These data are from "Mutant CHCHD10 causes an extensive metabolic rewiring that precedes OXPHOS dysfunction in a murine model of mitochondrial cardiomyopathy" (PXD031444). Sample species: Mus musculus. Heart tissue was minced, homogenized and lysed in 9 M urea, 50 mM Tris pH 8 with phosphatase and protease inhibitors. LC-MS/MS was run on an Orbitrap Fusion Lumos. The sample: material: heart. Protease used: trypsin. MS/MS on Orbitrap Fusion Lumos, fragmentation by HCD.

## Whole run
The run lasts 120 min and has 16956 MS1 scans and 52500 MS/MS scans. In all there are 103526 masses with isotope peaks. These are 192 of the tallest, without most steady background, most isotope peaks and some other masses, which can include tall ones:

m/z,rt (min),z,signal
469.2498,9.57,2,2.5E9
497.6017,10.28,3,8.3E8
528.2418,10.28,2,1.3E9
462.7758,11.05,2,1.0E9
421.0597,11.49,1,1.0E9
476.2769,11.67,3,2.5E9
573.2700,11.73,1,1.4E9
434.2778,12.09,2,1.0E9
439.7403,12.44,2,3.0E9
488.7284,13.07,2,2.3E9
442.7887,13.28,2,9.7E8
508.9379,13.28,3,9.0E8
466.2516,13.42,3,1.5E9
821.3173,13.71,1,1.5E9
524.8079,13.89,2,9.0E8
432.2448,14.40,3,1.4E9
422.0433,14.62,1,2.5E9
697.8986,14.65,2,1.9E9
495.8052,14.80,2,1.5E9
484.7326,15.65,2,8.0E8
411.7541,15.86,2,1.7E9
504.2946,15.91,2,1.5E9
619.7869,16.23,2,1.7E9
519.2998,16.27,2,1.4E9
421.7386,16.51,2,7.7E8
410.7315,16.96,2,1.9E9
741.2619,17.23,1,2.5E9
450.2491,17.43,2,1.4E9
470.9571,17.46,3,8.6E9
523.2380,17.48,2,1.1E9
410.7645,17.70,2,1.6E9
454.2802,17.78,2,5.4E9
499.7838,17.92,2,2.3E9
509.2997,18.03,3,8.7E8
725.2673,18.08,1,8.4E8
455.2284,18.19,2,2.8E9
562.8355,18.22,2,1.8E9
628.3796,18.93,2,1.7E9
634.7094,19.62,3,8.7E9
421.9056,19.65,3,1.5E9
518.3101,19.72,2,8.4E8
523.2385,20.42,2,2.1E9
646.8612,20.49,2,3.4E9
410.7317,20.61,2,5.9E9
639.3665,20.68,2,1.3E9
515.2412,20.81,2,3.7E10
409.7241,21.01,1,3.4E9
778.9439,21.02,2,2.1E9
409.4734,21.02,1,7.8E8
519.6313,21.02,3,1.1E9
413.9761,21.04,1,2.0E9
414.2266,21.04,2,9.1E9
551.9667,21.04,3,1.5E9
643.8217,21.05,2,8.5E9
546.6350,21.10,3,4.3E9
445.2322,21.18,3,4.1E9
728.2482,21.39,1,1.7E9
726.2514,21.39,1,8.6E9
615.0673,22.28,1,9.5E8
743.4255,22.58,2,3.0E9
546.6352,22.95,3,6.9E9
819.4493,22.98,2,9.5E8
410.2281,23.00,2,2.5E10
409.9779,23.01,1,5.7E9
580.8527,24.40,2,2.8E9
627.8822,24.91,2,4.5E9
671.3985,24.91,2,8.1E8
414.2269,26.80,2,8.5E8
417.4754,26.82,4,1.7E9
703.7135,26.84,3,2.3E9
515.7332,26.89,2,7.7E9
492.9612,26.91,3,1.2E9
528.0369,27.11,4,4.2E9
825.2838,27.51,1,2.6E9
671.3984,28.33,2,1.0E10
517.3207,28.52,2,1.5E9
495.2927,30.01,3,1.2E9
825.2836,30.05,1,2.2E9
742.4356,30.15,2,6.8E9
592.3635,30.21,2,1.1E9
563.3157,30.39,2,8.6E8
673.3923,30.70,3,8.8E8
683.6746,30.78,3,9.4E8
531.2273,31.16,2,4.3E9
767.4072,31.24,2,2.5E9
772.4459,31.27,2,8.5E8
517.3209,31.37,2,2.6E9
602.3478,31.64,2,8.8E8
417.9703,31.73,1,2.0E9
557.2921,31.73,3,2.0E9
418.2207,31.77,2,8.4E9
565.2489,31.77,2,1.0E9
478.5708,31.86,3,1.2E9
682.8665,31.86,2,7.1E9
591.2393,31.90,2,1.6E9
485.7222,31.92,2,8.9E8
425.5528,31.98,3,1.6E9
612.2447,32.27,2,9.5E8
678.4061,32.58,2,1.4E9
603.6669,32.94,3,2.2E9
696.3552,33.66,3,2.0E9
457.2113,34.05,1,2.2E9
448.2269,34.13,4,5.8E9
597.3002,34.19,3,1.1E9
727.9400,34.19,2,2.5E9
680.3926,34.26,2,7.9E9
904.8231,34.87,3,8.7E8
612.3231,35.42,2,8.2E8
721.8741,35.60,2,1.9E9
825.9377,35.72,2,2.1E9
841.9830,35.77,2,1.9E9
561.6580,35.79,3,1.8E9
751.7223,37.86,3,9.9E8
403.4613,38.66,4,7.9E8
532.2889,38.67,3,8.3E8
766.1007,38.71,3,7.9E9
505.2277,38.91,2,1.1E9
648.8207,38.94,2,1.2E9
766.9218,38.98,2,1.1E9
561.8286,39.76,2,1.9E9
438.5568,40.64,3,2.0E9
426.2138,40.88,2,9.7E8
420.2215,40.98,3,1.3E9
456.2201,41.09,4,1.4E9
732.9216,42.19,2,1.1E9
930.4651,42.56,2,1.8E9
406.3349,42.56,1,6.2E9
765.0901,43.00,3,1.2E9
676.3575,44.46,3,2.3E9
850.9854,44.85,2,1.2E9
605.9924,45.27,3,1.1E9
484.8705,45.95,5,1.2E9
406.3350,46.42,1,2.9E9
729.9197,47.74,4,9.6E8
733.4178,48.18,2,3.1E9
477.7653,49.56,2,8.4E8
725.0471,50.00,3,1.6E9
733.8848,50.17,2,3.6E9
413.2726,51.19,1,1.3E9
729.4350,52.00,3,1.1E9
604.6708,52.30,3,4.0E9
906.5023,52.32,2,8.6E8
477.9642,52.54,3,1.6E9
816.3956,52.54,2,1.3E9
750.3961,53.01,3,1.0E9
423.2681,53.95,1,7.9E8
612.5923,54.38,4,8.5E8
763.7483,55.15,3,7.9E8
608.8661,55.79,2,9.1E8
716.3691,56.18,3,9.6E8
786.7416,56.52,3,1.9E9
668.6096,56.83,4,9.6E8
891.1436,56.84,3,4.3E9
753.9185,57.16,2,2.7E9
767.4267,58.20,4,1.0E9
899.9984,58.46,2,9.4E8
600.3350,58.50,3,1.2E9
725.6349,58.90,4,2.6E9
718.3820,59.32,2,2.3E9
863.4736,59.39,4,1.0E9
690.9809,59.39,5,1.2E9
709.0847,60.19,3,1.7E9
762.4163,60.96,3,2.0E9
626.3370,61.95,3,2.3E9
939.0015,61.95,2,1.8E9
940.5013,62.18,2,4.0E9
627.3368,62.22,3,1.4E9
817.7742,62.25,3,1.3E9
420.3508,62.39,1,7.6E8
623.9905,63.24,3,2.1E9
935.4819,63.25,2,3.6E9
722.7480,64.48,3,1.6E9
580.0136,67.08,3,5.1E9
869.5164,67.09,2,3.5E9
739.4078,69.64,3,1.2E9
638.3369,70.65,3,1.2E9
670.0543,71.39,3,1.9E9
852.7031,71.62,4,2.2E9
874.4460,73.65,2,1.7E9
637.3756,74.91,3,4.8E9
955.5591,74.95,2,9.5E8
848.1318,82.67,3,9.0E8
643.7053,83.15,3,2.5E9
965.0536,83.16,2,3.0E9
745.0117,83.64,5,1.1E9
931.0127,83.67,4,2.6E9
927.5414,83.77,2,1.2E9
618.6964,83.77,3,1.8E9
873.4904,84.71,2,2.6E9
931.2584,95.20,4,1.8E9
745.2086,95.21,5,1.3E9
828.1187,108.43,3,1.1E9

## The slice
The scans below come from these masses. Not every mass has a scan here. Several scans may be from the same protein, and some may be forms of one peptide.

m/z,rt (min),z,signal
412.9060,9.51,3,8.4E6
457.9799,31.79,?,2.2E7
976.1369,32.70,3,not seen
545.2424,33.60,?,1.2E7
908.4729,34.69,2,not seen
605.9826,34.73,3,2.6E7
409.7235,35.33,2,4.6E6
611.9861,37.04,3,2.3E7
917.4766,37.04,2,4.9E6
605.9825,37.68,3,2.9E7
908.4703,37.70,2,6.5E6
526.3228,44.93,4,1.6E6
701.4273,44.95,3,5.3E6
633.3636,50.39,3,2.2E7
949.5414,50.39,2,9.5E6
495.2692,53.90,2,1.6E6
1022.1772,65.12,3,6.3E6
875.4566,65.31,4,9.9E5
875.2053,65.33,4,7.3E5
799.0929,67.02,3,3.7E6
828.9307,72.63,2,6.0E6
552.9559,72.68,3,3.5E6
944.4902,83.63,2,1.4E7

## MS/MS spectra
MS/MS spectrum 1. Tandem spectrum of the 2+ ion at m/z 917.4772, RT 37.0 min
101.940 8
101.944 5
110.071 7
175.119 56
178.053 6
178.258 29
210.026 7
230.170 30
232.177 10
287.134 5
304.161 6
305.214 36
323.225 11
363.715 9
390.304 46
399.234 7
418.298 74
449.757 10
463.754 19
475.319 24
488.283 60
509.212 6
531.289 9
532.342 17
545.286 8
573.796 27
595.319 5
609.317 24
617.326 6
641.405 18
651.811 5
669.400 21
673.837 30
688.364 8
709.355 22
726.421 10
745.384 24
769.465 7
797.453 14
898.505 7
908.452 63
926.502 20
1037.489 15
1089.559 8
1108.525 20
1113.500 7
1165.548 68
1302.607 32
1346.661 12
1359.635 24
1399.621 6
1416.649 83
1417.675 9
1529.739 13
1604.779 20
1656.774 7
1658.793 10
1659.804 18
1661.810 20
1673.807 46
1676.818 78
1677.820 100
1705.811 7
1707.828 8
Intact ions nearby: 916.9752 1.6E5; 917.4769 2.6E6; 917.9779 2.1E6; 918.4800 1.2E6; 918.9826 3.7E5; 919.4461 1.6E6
Assigned peaks: immonium H at 110.071, y1+ at 175.119, y2-NH3+ at 287.134, y2+ at 304.161, cleaved tag at 305.214, a1+ at 390.304, y3-H2O+ at 399.234, b1+ at 418.298, b7++ at 463.754, b2+ at 475.319, y4+ at 488.283, b3+ at 532.342, b8++ at 545.286, b9++ at 573.796, b10++ at 609.317, y5+ at 617.326, a4+ at 641.405, y12++ at 651.811, b4+ at 669.400, b11++ at 673.837, y6+ at 688.364, b12++ at 709.355, b5+ at 726.421, y7+ at 745.384, a6+ at 769.465, b6+ at 797.453, a7+ at 898.505, y8+ at 908.452, b7+ at 926.502, y9+ at 1037.489, b8+ at 1089.559, y10+ at 1108.525, y11+ at 1165.548, y12+ at 1302.607, b11+ at 1346.661, y13+ at 1359.635, y14-NH3+ at 1399.621, y14+ at 1416.649
ID: [+304.2071]-IGGHGAEYGAEALER
Confidence: very strong
From: Hemoglobin subunit alpha (Hba, P01942) (or a close relative)

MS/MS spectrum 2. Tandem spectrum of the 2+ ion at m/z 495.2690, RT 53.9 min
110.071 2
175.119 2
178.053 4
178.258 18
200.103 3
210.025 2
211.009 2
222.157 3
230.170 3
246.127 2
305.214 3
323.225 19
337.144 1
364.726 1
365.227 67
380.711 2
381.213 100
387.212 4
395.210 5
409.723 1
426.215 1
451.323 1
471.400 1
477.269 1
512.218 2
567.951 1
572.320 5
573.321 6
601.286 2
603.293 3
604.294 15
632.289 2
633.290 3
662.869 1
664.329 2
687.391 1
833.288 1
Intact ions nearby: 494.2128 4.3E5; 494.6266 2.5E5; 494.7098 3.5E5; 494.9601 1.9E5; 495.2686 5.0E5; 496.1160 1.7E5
Assigned peaks: nothing assigned
ID: no peptide assigned

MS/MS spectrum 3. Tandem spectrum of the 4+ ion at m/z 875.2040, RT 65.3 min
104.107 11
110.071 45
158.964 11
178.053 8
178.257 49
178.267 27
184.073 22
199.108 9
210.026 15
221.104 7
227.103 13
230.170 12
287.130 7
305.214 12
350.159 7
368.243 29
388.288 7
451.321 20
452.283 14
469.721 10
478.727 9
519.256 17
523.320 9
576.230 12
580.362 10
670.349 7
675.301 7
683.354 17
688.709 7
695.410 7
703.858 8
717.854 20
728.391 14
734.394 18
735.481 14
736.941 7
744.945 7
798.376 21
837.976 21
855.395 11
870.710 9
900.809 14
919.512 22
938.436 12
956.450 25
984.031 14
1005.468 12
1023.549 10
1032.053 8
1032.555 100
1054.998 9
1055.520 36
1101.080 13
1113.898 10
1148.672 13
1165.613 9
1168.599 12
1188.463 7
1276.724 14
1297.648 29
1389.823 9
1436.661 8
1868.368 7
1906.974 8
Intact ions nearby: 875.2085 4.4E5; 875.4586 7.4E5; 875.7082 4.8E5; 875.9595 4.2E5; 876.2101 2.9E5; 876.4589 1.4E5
Assigned peaks: immonium H at 110.071, int. PE-CO at 199.108, int. PE at 227.103, cleaved tag at 305.214, y3++ at 368.243, y1+ at 451.321, b1+ at 452.283, b2+ at 523.320, int. PEYGE at 576.230, int. PEYGEV at 675.301, b3+ at 683.354, y15+++ at 688.709, y9++ at 695.410, b10++ at 717.854, y16+++ at 734.394, y3+ at 735.481, y10++ at 744.945, b4+ at 798.376, y12++ at 837.976, b5+ at 855.395, parent-H2O++++ at 870.710, y21+++ at 900.809, y13++ at 919.512, b6-H2O+ at 938.436, b6+ at 956.450, y14++ at 984.031, b15++ at 1005.468, y15-H2O++ at 1023.549, y15++ at 1032.555, b16++ at 1054.998, b7+ at 1055.520, y16++ at 1101.080, y7+ at 1148.672, y17++ at 1165.613, b8+ at 1168.599, y8+ at 1276.724, b9+ at 1297.648, y9+ at 1389.823
ID: [+304.2071]-FAC[+57.0215]N[+0.9840]GTVIEHPEYGEVIQLQGDQRK[+304.2071]
Confidence: very strong
From: Eukaryotic translation initiation factor 1 (Eif1, P48024) (or a close relative)

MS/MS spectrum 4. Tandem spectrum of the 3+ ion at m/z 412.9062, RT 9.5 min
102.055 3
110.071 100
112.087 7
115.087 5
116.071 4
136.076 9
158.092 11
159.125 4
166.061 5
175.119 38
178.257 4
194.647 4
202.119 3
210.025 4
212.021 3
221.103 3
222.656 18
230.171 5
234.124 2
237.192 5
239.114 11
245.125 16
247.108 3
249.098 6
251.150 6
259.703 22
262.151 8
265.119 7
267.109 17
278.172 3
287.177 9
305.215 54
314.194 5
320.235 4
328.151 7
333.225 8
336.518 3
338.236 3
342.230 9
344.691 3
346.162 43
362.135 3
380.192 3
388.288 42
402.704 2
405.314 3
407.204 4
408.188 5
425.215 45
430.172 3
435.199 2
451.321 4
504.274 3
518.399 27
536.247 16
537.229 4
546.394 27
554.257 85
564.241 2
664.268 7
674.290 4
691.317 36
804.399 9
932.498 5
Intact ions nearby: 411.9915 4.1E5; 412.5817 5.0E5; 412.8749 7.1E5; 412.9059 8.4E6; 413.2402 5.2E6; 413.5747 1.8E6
Assigned peaks: immonium E at 102.055, immonium H at 110.071, immonium R-NH3 at 112.087, immonium Y at 136.076, y1-NH3+ at 158.092, y1+ at 175.119, int. HE-CO at 239.114, y2-NH3+ at 245.125, int. HE-H2O at 249.098, int. LH at 251.150, y2+ at 262.151, int. HE at 267.109, cleaved tag at 305.215, b3-H2O++ at 333.225, b3++ at 342.230, y5++ at 346.162, int. LHE at 380.192, y6++ at 402.704, a1+ at 405.314, y3-H2O+ at 407.204, y3-NH3+ at 408.188, y3+ at 425.215, int. HEY at 430.172, a2+ at 518.399, y4-H2O+ at 536.247, y4-NH3+ at 537.229, b2+ at 546.394, y4+ at 554.257, y5-NH3+ at 674.290, y5+ at 691.317, y6+ at 804.399
ID: K[+304.2071]LHEYSR
Confidence: moderate
Other possibilities: [+304.2071]-KLHEYSR (very weak)
Same sequence; the site is what is uncertain.
From: NADH dehydrogenase [ubiquinone] 1 alpha subcomplex subunit 10, mitochondrial (Ndufa10, Q99LC3)

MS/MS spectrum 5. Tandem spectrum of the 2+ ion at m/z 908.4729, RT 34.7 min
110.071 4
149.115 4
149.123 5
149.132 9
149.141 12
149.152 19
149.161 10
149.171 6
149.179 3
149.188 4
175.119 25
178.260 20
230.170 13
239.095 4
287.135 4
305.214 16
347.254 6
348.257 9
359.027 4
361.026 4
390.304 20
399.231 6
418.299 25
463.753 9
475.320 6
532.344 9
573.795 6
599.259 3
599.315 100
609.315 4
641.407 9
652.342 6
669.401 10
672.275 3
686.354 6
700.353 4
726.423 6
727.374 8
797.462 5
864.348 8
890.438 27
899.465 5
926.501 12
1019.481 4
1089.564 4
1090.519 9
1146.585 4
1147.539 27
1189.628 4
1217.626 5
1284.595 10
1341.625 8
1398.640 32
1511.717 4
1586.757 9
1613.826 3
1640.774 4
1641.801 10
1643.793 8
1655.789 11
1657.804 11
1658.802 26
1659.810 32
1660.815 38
Compared with scan 1, this peptide measures about 18.01 Da lighter. Recurring here: that scan's b5+, b6+, b7+, b7++, b8+, b9++, b10++ and y1+. Moved by the same mass, divided by the ion's charge: that scan's b12++ to 700.353, y5+ to 599.315, y7+ to 727.374, y8+ to 890.438, y9+ to 1019.481.
Assigned peaks: immonium H at 110.071, y1+ at 175.119, y2-NH3+ at 287.135, cleaved tag at 305.214, a1+ at 390.304, y3-H2O+ at 399.231, b1+ at 418.299, b7++ at 463.753, b2+ at 475.320, b3+ at 532.344, b9++ at 573.795, y5+ at 599.315, b10++ at 609.315, a4+ at 641.407, y6-H2O+ at 652.342, b4+ at 669.401, b12++ at 700.353, b5+ at 726.423, y7+ at 727.374, b6+ at 797.462, y8+ at 890.438, parent-H2O++ at 899.465, b7+ at 926.501, y9+ at 1019.481, b8+ at 1089.564, y10+ at 1090.519, b9+ at 1146.585, y11+ at 1147.539, a10+ at 1189.628, b10+ at 1217.626, y12+ at 1284.595, y13+ at 1341.625, y14+ at 1398.640
ID: [+304.2071]-IGGHGAEYGAE[-18.0106]ALER
Confidence: moderate
Other possibilities: [+304.2071]-IGGHGAEYGAEALE[-18.0106]R (very weak)
Same sequence; the site is what is uncertain.
From: Hemoglobin subunit alpha (Hba, P01942) (or a close relative)

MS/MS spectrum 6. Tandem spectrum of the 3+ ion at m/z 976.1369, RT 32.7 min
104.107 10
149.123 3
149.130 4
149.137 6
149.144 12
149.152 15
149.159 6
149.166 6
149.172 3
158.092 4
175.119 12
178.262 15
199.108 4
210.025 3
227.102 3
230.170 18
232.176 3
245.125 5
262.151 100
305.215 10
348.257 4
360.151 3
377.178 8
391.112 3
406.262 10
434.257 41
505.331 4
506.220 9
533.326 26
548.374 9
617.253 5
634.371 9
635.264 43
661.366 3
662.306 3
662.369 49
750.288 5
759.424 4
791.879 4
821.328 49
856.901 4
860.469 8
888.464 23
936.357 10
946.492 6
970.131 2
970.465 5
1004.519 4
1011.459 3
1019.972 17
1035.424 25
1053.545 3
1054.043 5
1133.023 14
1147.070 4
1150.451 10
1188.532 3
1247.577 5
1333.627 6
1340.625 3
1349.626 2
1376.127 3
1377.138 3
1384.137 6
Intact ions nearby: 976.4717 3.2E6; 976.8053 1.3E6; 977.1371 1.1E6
Assigned peaks: y1-NH3+ at 158.092, y1+ at 175.119, int. PT at 199.108, int. EP at 227.102, y2-NH3+ at 245.125, y2+ at 262.151, cleaved tag at 305.215, y3-NH3+ at 360.151, y3+ at 377.178, a1+ at 406.262, b1+ at 434.257, a2+ at 505.331, y4+ at 506.220, b2+ at 533.326, y5-H2O+ at 617.253, a3+ at 634.371, y5+ at 635.264, b3+ at 662.369, y6+ at 750.288, b4+ at 759.424, y11++ at 791.879, y7+ at 821.328, a5+ at 860.469, b5+ at 888.464, y8+ at 936.357, b11++ at 946.492, parent-H2O+++ at 970.131, parent-NH3+++ at 970.465, int. PTEEK[+304.2071]D at 1004.519, y15-NH3++ at 1011.459, y15++ at 1019.972, y9+ at 1035.424, b13++ at 1053.545, b13++ isotope at 1054.043, y17++ at 1133.023, y10+ at 1150.451, y18-H2O++ at 1188.532
ID: [+304.2071]-EVEPEPTEEK[+304.2071]DVDADEEDSR
Confidence: very strong
From: Eukaryotic translation initiation factor 2 subunit 2 (Eif2s2, Q99L45)

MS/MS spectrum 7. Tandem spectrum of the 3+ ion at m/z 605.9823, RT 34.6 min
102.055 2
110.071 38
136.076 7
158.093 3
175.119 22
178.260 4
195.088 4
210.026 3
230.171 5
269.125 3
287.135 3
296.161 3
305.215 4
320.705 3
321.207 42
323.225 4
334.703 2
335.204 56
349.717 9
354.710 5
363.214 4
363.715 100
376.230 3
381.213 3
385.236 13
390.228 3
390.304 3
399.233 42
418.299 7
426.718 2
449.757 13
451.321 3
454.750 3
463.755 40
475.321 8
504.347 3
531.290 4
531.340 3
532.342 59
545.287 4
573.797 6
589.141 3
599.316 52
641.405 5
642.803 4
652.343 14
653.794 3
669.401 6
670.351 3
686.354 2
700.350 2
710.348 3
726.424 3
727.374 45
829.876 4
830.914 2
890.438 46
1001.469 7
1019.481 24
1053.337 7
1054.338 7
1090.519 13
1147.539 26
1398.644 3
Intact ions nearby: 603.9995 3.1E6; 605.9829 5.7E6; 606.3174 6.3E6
Against scan 1, this peptide measures about 18.01 Da lighter. Shared peaks include scan 1's b2+, b3+, b4+, b5+, b7++, b8++, b9++ and y1+. Moved by the same mass, divided by the ion's charge: that scan's b12++ to 700.350, y5+ to 599.316, y6+ to 670.351, y7+ to 727.374, y8+ to 890.438.
Assigned peaks: immonium E at 102.055, immonium H at 110.071, immonium Y at 136.076, y1-NH3+ at 158.093, y1+ at 175.119, int. GH at 195.088, y2-NH3+ at 287.135, int. E[-18.0106]AL at 296.161, cleaved tag at 305.215, b4++ at 335.204, b5-H2O++ at 354.710, b5++ at 363.715, b6-H2O++ at 390.228, a1+ at 390.304, b6++ at 399.233, b1+ at 418.299, b7-H2O++ at 454.750, b7++ at 463.755, b2+ at 475.321, a3+ at 504.347, b3+ at 532.342, b8++ at 545.287, b9++ at 573.797, y5+ at 599.316, a4+ at 641.405, y12++ at 642.803, y6-H2O+ at 652.343, b4+ at 669.401, y6+ at 670.351, b12++ at 700.350, y7-NH3+ at 710.348, b5+ at 726.424, y7+ at 727.374, y8+ at 890.438, y9-H2O+ at 1001.469, y9+ at 1019.481, y10+ at 1090.519, y11+ at 1147.539, y14+ at 1398.644
ID: [+304.2071]-IGGHGAEYGAE[-18.0106]ALER
Confidence: strong
From: Hemoglobin subunit alpha (Hba, P01942) (or a close relative)

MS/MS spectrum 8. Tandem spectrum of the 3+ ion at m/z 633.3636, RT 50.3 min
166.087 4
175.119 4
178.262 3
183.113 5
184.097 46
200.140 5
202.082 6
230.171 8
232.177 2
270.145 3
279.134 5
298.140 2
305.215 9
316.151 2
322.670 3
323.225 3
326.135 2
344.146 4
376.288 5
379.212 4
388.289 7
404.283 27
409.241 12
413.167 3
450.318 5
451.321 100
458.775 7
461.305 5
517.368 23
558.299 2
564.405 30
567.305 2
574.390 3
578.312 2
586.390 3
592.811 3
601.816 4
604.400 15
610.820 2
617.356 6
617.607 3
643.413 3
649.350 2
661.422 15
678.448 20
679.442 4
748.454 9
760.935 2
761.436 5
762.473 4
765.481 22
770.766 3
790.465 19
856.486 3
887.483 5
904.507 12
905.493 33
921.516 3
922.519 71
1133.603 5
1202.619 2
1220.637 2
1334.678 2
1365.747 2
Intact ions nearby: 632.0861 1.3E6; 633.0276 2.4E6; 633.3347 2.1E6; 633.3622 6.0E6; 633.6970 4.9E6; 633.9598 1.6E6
Assigned peaks: int. SN at 202.082, int. K[+100.0160]S-H2O at 298.140, cleaved tag at 305.215, int. K[+100.0160]S at 316.151, int. DK[+100.0160] at 344.146, a1+ at 376.288, b1+ at 404.283, y1+ at 451.321, b2+ at 517.368, b7-H2O++ at 558.299, y2+ at 564.405, b7++ at 567.305, b3-H2O+ at 586.390, b8-H2O++ at 601.816, b3+ at 604.400, b8++ at 610.820, b4-H2O+ at 643.413, b4+ at 661.422, y3+ at 678.448, y4-NH3+ at 748.454, a5+ at 762.473, y4+ at 765.481, b5+ at 790.465, b6-H2O+ at 887.483, b6+ at 905.493, b7+ at 1133.603, b8-H2O+ at 1202.619, b8+ at 1220.637, b9+ at 1334.678
ID: [+304.2071]-VLSGEDK[+100.0160]SNIK[+304.2071]
Confidence: strong
From: Hemoglobin subunit alpha (Hba, P01942) (or a close relative)

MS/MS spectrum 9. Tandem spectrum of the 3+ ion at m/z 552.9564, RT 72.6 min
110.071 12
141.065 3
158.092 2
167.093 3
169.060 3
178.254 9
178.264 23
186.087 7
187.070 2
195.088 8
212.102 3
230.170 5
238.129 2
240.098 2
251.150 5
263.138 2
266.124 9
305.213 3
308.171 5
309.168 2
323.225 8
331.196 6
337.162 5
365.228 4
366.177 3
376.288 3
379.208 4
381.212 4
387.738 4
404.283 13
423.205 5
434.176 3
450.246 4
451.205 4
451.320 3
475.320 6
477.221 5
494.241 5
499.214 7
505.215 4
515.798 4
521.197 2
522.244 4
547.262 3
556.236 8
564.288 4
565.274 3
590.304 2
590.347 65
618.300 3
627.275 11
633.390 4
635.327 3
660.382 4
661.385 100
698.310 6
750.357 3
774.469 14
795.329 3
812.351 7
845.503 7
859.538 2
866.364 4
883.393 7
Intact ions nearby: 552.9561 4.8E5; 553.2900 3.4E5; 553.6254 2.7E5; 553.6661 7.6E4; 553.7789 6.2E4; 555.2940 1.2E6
Assigned peaks: immonium H at 110.071, int. AN-CO at 158.092, int. GH-CO at 167.093, int. AN at 186.087, int. AD at 187.070, int. GH at 195.088, int. HL at 251.150, int. AGH at 266.124, cleaved tag at 305.213, int. GHL at 308.171, int. AAGH at 337.162, int. HLD at 366.177, a1+ at 376.288, int. AGHL at 379.208, b1+ at 404.283, b2+ at 475.320, y4+ at 499.214, y5+ at 556.236, b3+ at 590.347, y6+ at 627.275, a4+ at 633.390, b4+ at 661.385, y7+ at 698.310, b5+ at 774.469, y8-NH3+ at 795.329, y8+ at 812.351, b6+ at 845.503, y9-NH3+ at 866.364, y9+ at 883.393
ID: [+304.2071]-VADALANAAGHLDD
Confidence: very strong
From: a variant or close relative of Hemoglobin subunit alpha (Hba, P01942)

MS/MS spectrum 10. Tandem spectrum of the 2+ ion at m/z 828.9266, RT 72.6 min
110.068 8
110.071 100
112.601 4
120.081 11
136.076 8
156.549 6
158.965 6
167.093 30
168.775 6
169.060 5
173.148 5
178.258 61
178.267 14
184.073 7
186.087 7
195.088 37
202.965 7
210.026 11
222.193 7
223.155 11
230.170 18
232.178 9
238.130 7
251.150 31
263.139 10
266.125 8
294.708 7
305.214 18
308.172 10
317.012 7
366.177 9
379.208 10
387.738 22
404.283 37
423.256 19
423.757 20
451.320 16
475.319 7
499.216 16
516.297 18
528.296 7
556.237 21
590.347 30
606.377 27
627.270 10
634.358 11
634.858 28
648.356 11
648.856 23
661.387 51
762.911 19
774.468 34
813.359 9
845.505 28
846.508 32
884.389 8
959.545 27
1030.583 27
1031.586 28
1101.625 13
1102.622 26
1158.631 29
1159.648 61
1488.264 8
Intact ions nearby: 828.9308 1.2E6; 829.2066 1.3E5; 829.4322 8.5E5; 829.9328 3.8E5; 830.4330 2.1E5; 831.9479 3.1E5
The same neutral mass as scan 9, at another charge and at about the same time. The peaks in common include scan 9's b2+, b3+, b4+, b5+, b6+, y4+, y5+ and y6+.
Assigned peaks: immonium H at 110.071, int. AGH at 266.125, cleaved tag at 305.214, int. GHL at 308.172, int. HLD at 366.177, int. AGHL at 379.208, b1+ at 404.283, b2+ at 475.319, y4+ at 499.216, y5+ at 556.237, b3+ at 590.347, y6+ at 627.270, b11++ at 648.356, b4+ at 661.387, b5+ at 774.468, b6+ at 845.505, b7+ at 959.545, b8+ at 1030.583, b8+ isotope at 1031.586, b9+ at 1101.625
ID: [+304.2071]-VADALANAAGHLDD
Confidence: very strong
From: a variant or close relative of Hemoglobin subunit alpha (Hba, P01942)

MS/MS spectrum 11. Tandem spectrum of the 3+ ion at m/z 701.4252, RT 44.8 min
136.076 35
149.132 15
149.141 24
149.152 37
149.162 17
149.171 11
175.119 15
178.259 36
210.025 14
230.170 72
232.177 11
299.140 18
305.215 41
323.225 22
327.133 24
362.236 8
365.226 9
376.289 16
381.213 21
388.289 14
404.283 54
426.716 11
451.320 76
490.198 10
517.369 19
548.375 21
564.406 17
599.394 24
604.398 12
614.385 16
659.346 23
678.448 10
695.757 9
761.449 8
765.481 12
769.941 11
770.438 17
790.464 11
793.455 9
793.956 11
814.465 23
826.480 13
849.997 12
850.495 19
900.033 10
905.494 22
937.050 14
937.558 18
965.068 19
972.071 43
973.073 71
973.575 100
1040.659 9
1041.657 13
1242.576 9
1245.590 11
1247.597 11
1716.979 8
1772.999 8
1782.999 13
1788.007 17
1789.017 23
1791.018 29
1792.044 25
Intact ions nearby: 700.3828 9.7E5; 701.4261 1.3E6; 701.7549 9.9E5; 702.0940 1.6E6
Relative to scan 8, this peptide measures about 204.18 Da heavier. Shared peaks include that scan's b2+, b3+, b5+, b6+, y1+, y2+, y3+ and y4+.
Assigned peaks: cleaved tag at 305.215, a1+ at 376.289, b1+ at 404.283, y1+ at 451.320, b2+ at 517.369, y2+ at 564.406, y5++ at 599.394, b3+ at 604.398, y3+ at 678.448, parent-NH3+++ at 695.757, y4+ at 765.481, b9++ at 769.941, b9++ isotope at 770.438, b5+ at 790.464, y9++ at 793.455, y9++ isotope at 793.956, b10++ at 826.480, y10++ at 849.997, y10++ isotope at 850.495, b6+ at 905.494
ID: [+304.2071]-VLSGEDK[+304.2071]SNIK[+304.2071]
Confidence: very strong
From: Hemoglobin subunit alpha (Hba, P01942) (or a close relative)

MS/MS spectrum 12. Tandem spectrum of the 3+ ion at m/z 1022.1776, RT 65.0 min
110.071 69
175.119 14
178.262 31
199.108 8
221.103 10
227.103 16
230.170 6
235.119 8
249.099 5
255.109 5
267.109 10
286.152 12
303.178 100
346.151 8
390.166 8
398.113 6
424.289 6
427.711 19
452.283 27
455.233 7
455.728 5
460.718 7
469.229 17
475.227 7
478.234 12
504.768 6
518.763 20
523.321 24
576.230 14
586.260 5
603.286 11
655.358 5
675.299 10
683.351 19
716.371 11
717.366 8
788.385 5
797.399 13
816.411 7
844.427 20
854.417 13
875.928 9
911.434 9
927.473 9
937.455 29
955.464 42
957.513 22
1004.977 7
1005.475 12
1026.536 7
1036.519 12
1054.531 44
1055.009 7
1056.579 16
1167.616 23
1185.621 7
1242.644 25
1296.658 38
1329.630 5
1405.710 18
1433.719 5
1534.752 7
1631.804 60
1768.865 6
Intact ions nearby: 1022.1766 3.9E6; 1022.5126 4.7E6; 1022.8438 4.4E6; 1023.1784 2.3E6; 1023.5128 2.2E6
Relative to scan 3, the neutral mass is about 433.28 Da lighter. Shared peaks include scan 3's b1+, b2+ and b3+.
Assigned peaks: immonium H at 110.071, y1+ at 175.119, int. PE-CO at 199.108, int. PE at 227.103, int. HP at 235.119, int. EH-H2O at 249.099, int. EH at 267.109, y2-NH3+ at 286.152, y2+ at 303.178, int. PEY at 390.166, a1+ at 424.289, b1+ at 452.283, y4+ at 475.227, b2+ at 523.321, int. PEYGE at 576.230, y5-NH3+ at 586.260, y5+ at 603.286, a3+ at 655.358, int. PEYGEV at 675.299, b3+ at 683.351, y6+ at 716.371, b10++ at 717.366, b4+ at 797.399, y14++ at 816.411, y7+ at 844.427, b5+ at 854.417, y15-H2O++ at 875.928, a6+ at 927.473, b6-H2O+ at 937.455, b6+ at 955.464, y8+ at 957.513, b15++ at 1004.977, b15++ isotope at 1005.475, a7+ at 1026.536, b7-H2O+ at 1036.519, b7+ at 1054.531, y9+ at 1056.579, b8+ at 1167.616, y10+ at 1185.621, y11+ at 1242.644, b9+ at 1296.658, y12+ at 1405.710, b10+ at 1433.719, y13+ at 1534.752, y14+ at 1631.804, y15+ at 1768.865
ID: [+304.2071]-FAC[+57.0215]NGTVIEHPEYGEVIQLQGDQR
Confidence: very strong
From: Eukaryotic translation initiation factor 1 (Eif1, P48024) (or a close relative)

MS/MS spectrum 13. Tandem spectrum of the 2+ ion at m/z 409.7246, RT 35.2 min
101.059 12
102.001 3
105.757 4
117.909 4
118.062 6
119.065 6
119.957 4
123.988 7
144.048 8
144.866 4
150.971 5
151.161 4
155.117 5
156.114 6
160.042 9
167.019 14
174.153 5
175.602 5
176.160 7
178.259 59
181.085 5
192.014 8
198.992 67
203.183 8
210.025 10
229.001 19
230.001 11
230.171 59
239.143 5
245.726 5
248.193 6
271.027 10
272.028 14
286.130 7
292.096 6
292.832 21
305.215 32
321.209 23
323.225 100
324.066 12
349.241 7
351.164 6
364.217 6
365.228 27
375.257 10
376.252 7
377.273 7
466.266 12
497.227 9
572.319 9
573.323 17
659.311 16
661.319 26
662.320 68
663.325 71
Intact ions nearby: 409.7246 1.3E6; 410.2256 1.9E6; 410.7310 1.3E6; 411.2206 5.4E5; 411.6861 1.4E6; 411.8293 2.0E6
Assigned peaks: nothing assigned
ID: no confident match

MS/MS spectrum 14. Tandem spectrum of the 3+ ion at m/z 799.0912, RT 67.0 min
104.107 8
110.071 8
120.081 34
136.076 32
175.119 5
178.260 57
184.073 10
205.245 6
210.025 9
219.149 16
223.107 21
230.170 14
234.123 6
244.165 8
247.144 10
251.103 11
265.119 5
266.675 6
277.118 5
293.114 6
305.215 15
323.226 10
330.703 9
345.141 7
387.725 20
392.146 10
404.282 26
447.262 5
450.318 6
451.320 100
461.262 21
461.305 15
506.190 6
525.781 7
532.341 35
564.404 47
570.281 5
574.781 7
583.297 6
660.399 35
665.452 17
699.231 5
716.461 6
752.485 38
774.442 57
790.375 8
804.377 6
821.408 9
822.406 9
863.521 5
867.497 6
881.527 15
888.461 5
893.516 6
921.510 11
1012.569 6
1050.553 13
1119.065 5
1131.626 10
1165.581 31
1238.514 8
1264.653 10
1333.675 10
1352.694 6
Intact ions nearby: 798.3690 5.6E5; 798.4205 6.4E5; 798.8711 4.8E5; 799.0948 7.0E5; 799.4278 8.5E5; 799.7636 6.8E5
Assigned peaks: immonium F at 120.081, immonium Y at 136.076, int. SY-CO at 223.107, int. SY at 251.103, int. YE-CO at 265.119, int. FE at 277.118, int. YE at 293.114, cleaved tag at 305.215, int. FED at 392.146, b1+ at 404.282, y1+ at 451.320, b2+ at 461.305, int. NFED at 506.190, b3+ at 532.341, y2+ at 564.404, b4+ at 660.399, y3+ at 665.452, y4+ at 752.485, b5+ at 774.442, y5-H2O+ at 863.521, y5+ at 881.527, a6+ at 893.516, b6+ at 921.510, b7+ at 1050.553, y7+ at 1131.626, b8+ at 1165.581, b9+ at 1264.653, b10-H2O+ at 1333.675
ID: [+304.2071]-VGAQNFEDVSYESTLK[+304.2071]
Confidence: very strong
From: Thimet oligopeptidase (Thop1, Q8C1A5)

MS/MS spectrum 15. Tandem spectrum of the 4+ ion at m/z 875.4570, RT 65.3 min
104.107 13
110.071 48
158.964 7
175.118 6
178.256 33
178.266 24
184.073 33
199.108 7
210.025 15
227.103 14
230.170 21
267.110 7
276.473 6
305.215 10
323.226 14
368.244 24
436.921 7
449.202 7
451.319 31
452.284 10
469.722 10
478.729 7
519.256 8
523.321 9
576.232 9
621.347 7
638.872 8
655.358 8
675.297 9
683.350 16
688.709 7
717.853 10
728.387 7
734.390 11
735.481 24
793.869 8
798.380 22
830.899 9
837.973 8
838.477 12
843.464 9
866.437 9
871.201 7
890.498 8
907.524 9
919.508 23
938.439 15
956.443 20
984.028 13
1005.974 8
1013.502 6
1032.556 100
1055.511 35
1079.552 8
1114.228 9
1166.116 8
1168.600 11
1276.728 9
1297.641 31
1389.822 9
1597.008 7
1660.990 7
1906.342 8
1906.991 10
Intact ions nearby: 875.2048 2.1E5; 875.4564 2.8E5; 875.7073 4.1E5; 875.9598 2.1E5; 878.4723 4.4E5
Assigned peaks: immonium H at 110.071, int. PE-CO at 199.108, int. PE at 227.103, int. EH at 267.110, cleaved tag at 305.215, y3++ at 368.244, int. YGEV at 449.202, y1+ at 451.319, b1+ at 452.284, b2+ at 523.321, int. PEYGE at 576.232, y8++ at 638.872, a3+ at 655.358, int. PEYGEV at 675.297, b3+ at 683.350, y15+++ at 688.709, b10++ at 717.853, y16+++ at 734.390, y3+ at 735.481, b4+ at 798.380, b12++ at 830.899, y12++ at 837.973, y12++ isotope at 838.477, y5-NH3+ at 890.498, y5+ at 907.524, y13++ at 919.508, b6-H2O+ at 938.439, b6+ at 956.443, y14++ at 984.028, y15++ at 1032.556, b7+ at 1055.511, b8+ at 1168.600, y8+ at 1276.728, b9+ at 1297.641, y9+ at 1389.822
ID: [+304.2071]-FAC[+57.0215]N[+0.9840]GTVIEHPEYGEVIQLQGDQRK[+304.2071] with an M+1 precursor
Confidence: strong
From: Eukaryotic translation initiation factor 1 (Eif1, P48024) (or a close relative)

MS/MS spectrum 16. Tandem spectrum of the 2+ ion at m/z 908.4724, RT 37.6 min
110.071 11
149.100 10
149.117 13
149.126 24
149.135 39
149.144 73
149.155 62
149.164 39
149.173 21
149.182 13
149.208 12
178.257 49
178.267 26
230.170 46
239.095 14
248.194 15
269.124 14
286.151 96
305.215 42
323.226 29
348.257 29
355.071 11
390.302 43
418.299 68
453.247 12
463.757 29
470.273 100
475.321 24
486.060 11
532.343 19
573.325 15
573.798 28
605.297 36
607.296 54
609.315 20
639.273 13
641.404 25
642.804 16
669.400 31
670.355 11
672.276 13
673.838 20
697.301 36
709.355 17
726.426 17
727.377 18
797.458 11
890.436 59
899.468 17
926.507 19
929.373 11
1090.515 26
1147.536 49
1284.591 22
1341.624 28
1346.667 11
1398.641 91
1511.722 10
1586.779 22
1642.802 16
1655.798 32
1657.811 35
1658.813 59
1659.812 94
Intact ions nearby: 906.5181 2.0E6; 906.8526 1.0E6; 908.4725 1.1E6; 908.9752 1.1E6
The same neutral mass as scan 7, in a different charge state, but 3 min later. A modification may sit on another residue here, which would move the fragments between the two sites. Shared peaks include that scan's b9++, y6+, y7+, y8+, y10+, y11+, y12++ and y14+.
Assigned peaks: immonium H at 110.071, y2-NH3+ at 269.124, y2+ at 286.151, cleaved tag at 305.215, a1+ at 390.302, b1+ at 418.299, y4-NH3+ at 453.247, b7++ at 463.757, y4+ at 470.273, b2+ at 475.321, b3+ at 532.343, b9++ at 573.798, b10++ at 609.315, a4+ at 641.404, y12++ at 642.804, b4+ at 669.400, y6+ at 670.355, b11++ at 673.838, b12++ at 709.355, b5+ at 726.426, y7+ at 727.377, b6+ at 797.458, y8+ at 890.436, parent-H2O++ at 899.468, b7+ at 926.507, y10+ at 1090.515, y11+ at 1147.536, y12+ at 1284.591, y13+ at 1341.624, b11+ at 1346.667, y14+ at 1398.641
ID: [+304.2071]-IGGHGAEYGAEALE[-18.0106]R
Confidence: strong
From: Hemoglobin subunit alpha (Hba, P01942) (or a close relative)

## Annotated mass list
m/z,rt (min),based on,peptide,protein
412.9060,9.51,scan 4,K[+304.2071]LHEYSR (site uncertain),Ndufa10
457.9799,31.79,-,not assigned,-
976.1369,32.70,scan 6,[+304.2071]-EVEPEPTEEK[+304.2071]DVDADEEDSR,Eif2s2
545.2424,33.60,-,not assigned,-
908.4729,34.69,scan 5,[+304.2071]-IGGHGAEYGAE[-18.0106]ALER (site uncertain),Hba (or a close relative)
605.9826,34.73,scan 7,[+304.2071]-IGGHGAEYGAE[-18.0106]ALER,Hba (or a close relative)
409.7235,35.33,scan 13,not assigned,-
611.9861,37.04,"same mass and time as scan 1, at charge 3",[+304.2071]-IGGHGAEYGAEALER,Hba (or a close relative)
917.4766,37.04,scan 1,[+304.2071]-IGGHGAEYGAEALER,Hba (or a close relative)
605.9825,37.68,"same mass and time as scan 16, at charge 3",[+304.2071]-IGGHGAEYGAEALE[-18.0106]R,Hba (or a close relative)
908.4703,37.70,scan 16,[+304.2071]-IGGHGAEYGAEALE[-18.0106]R,Hba (or a close relative)
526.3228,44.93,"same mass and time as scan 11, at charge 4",[+304.2071]-VLSGEDK[+304.2071]SNIK[+304.2071],Hba (or a close relative)
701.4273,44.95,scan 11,[+304.2071]-VLSGEDK[+304.2071]SNIK[+304.2071],Hba (or a close relative)
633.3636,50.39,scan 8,[+304.2071]-VLSGEDK[+100.0160]SNIK[+304.2071],Hba (or a close relative)
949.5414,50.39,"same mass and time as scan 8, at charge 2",[+304.2071]-VLSGEDK[+100.0160]SNIK[+304.2071],Hba (or a close relative)
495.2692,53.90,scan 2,not assigned,-
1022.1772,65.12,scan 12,[+304.2071]-FAC[+57.0215]NGTVIEHPEYGEVIQLQGDQR,Eif1 (or a close relative)
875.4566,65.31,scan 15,[+304.2071]-FAC[+57.0215]N[+0.9840]GTVIEHPEYGEVIQLQGDQRK[+304.2071] with an M+1 precursor,Eif1 (or a close relative)
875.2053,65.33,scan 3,[+304.2071]-FAC[+57.0215]N[+0.9840]GTVIEHPEYGEVIQLQGDQRK[+304.2071],Eif1 (or a close relative)
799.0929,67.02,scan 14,[+304.2071]-VGAQNFEDVSYESTLK[+304.2071],Thop1
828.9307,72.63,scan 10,[+304.2071]-VADALANAAGHLDD,a variant or close relative of Hba
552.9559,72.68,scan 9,[+304.2071]-VADALANAAGHLDD,a variant or close relative of Hba
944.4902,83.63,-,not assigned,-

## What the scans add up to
- Scans 1, 5, 7, 8, 9, 10, 11 and 16: 3 peptides of Hemoglobin subunit alpha (Hba, P01942) or of its close relatives.
- Scans 3, 12 and 15: 2 peptides of Eukaryotic translation initiation factor 1 (Eif1, P48024). These scans cover residues 67-91 of its 113 residues. Each could also come from a close relative.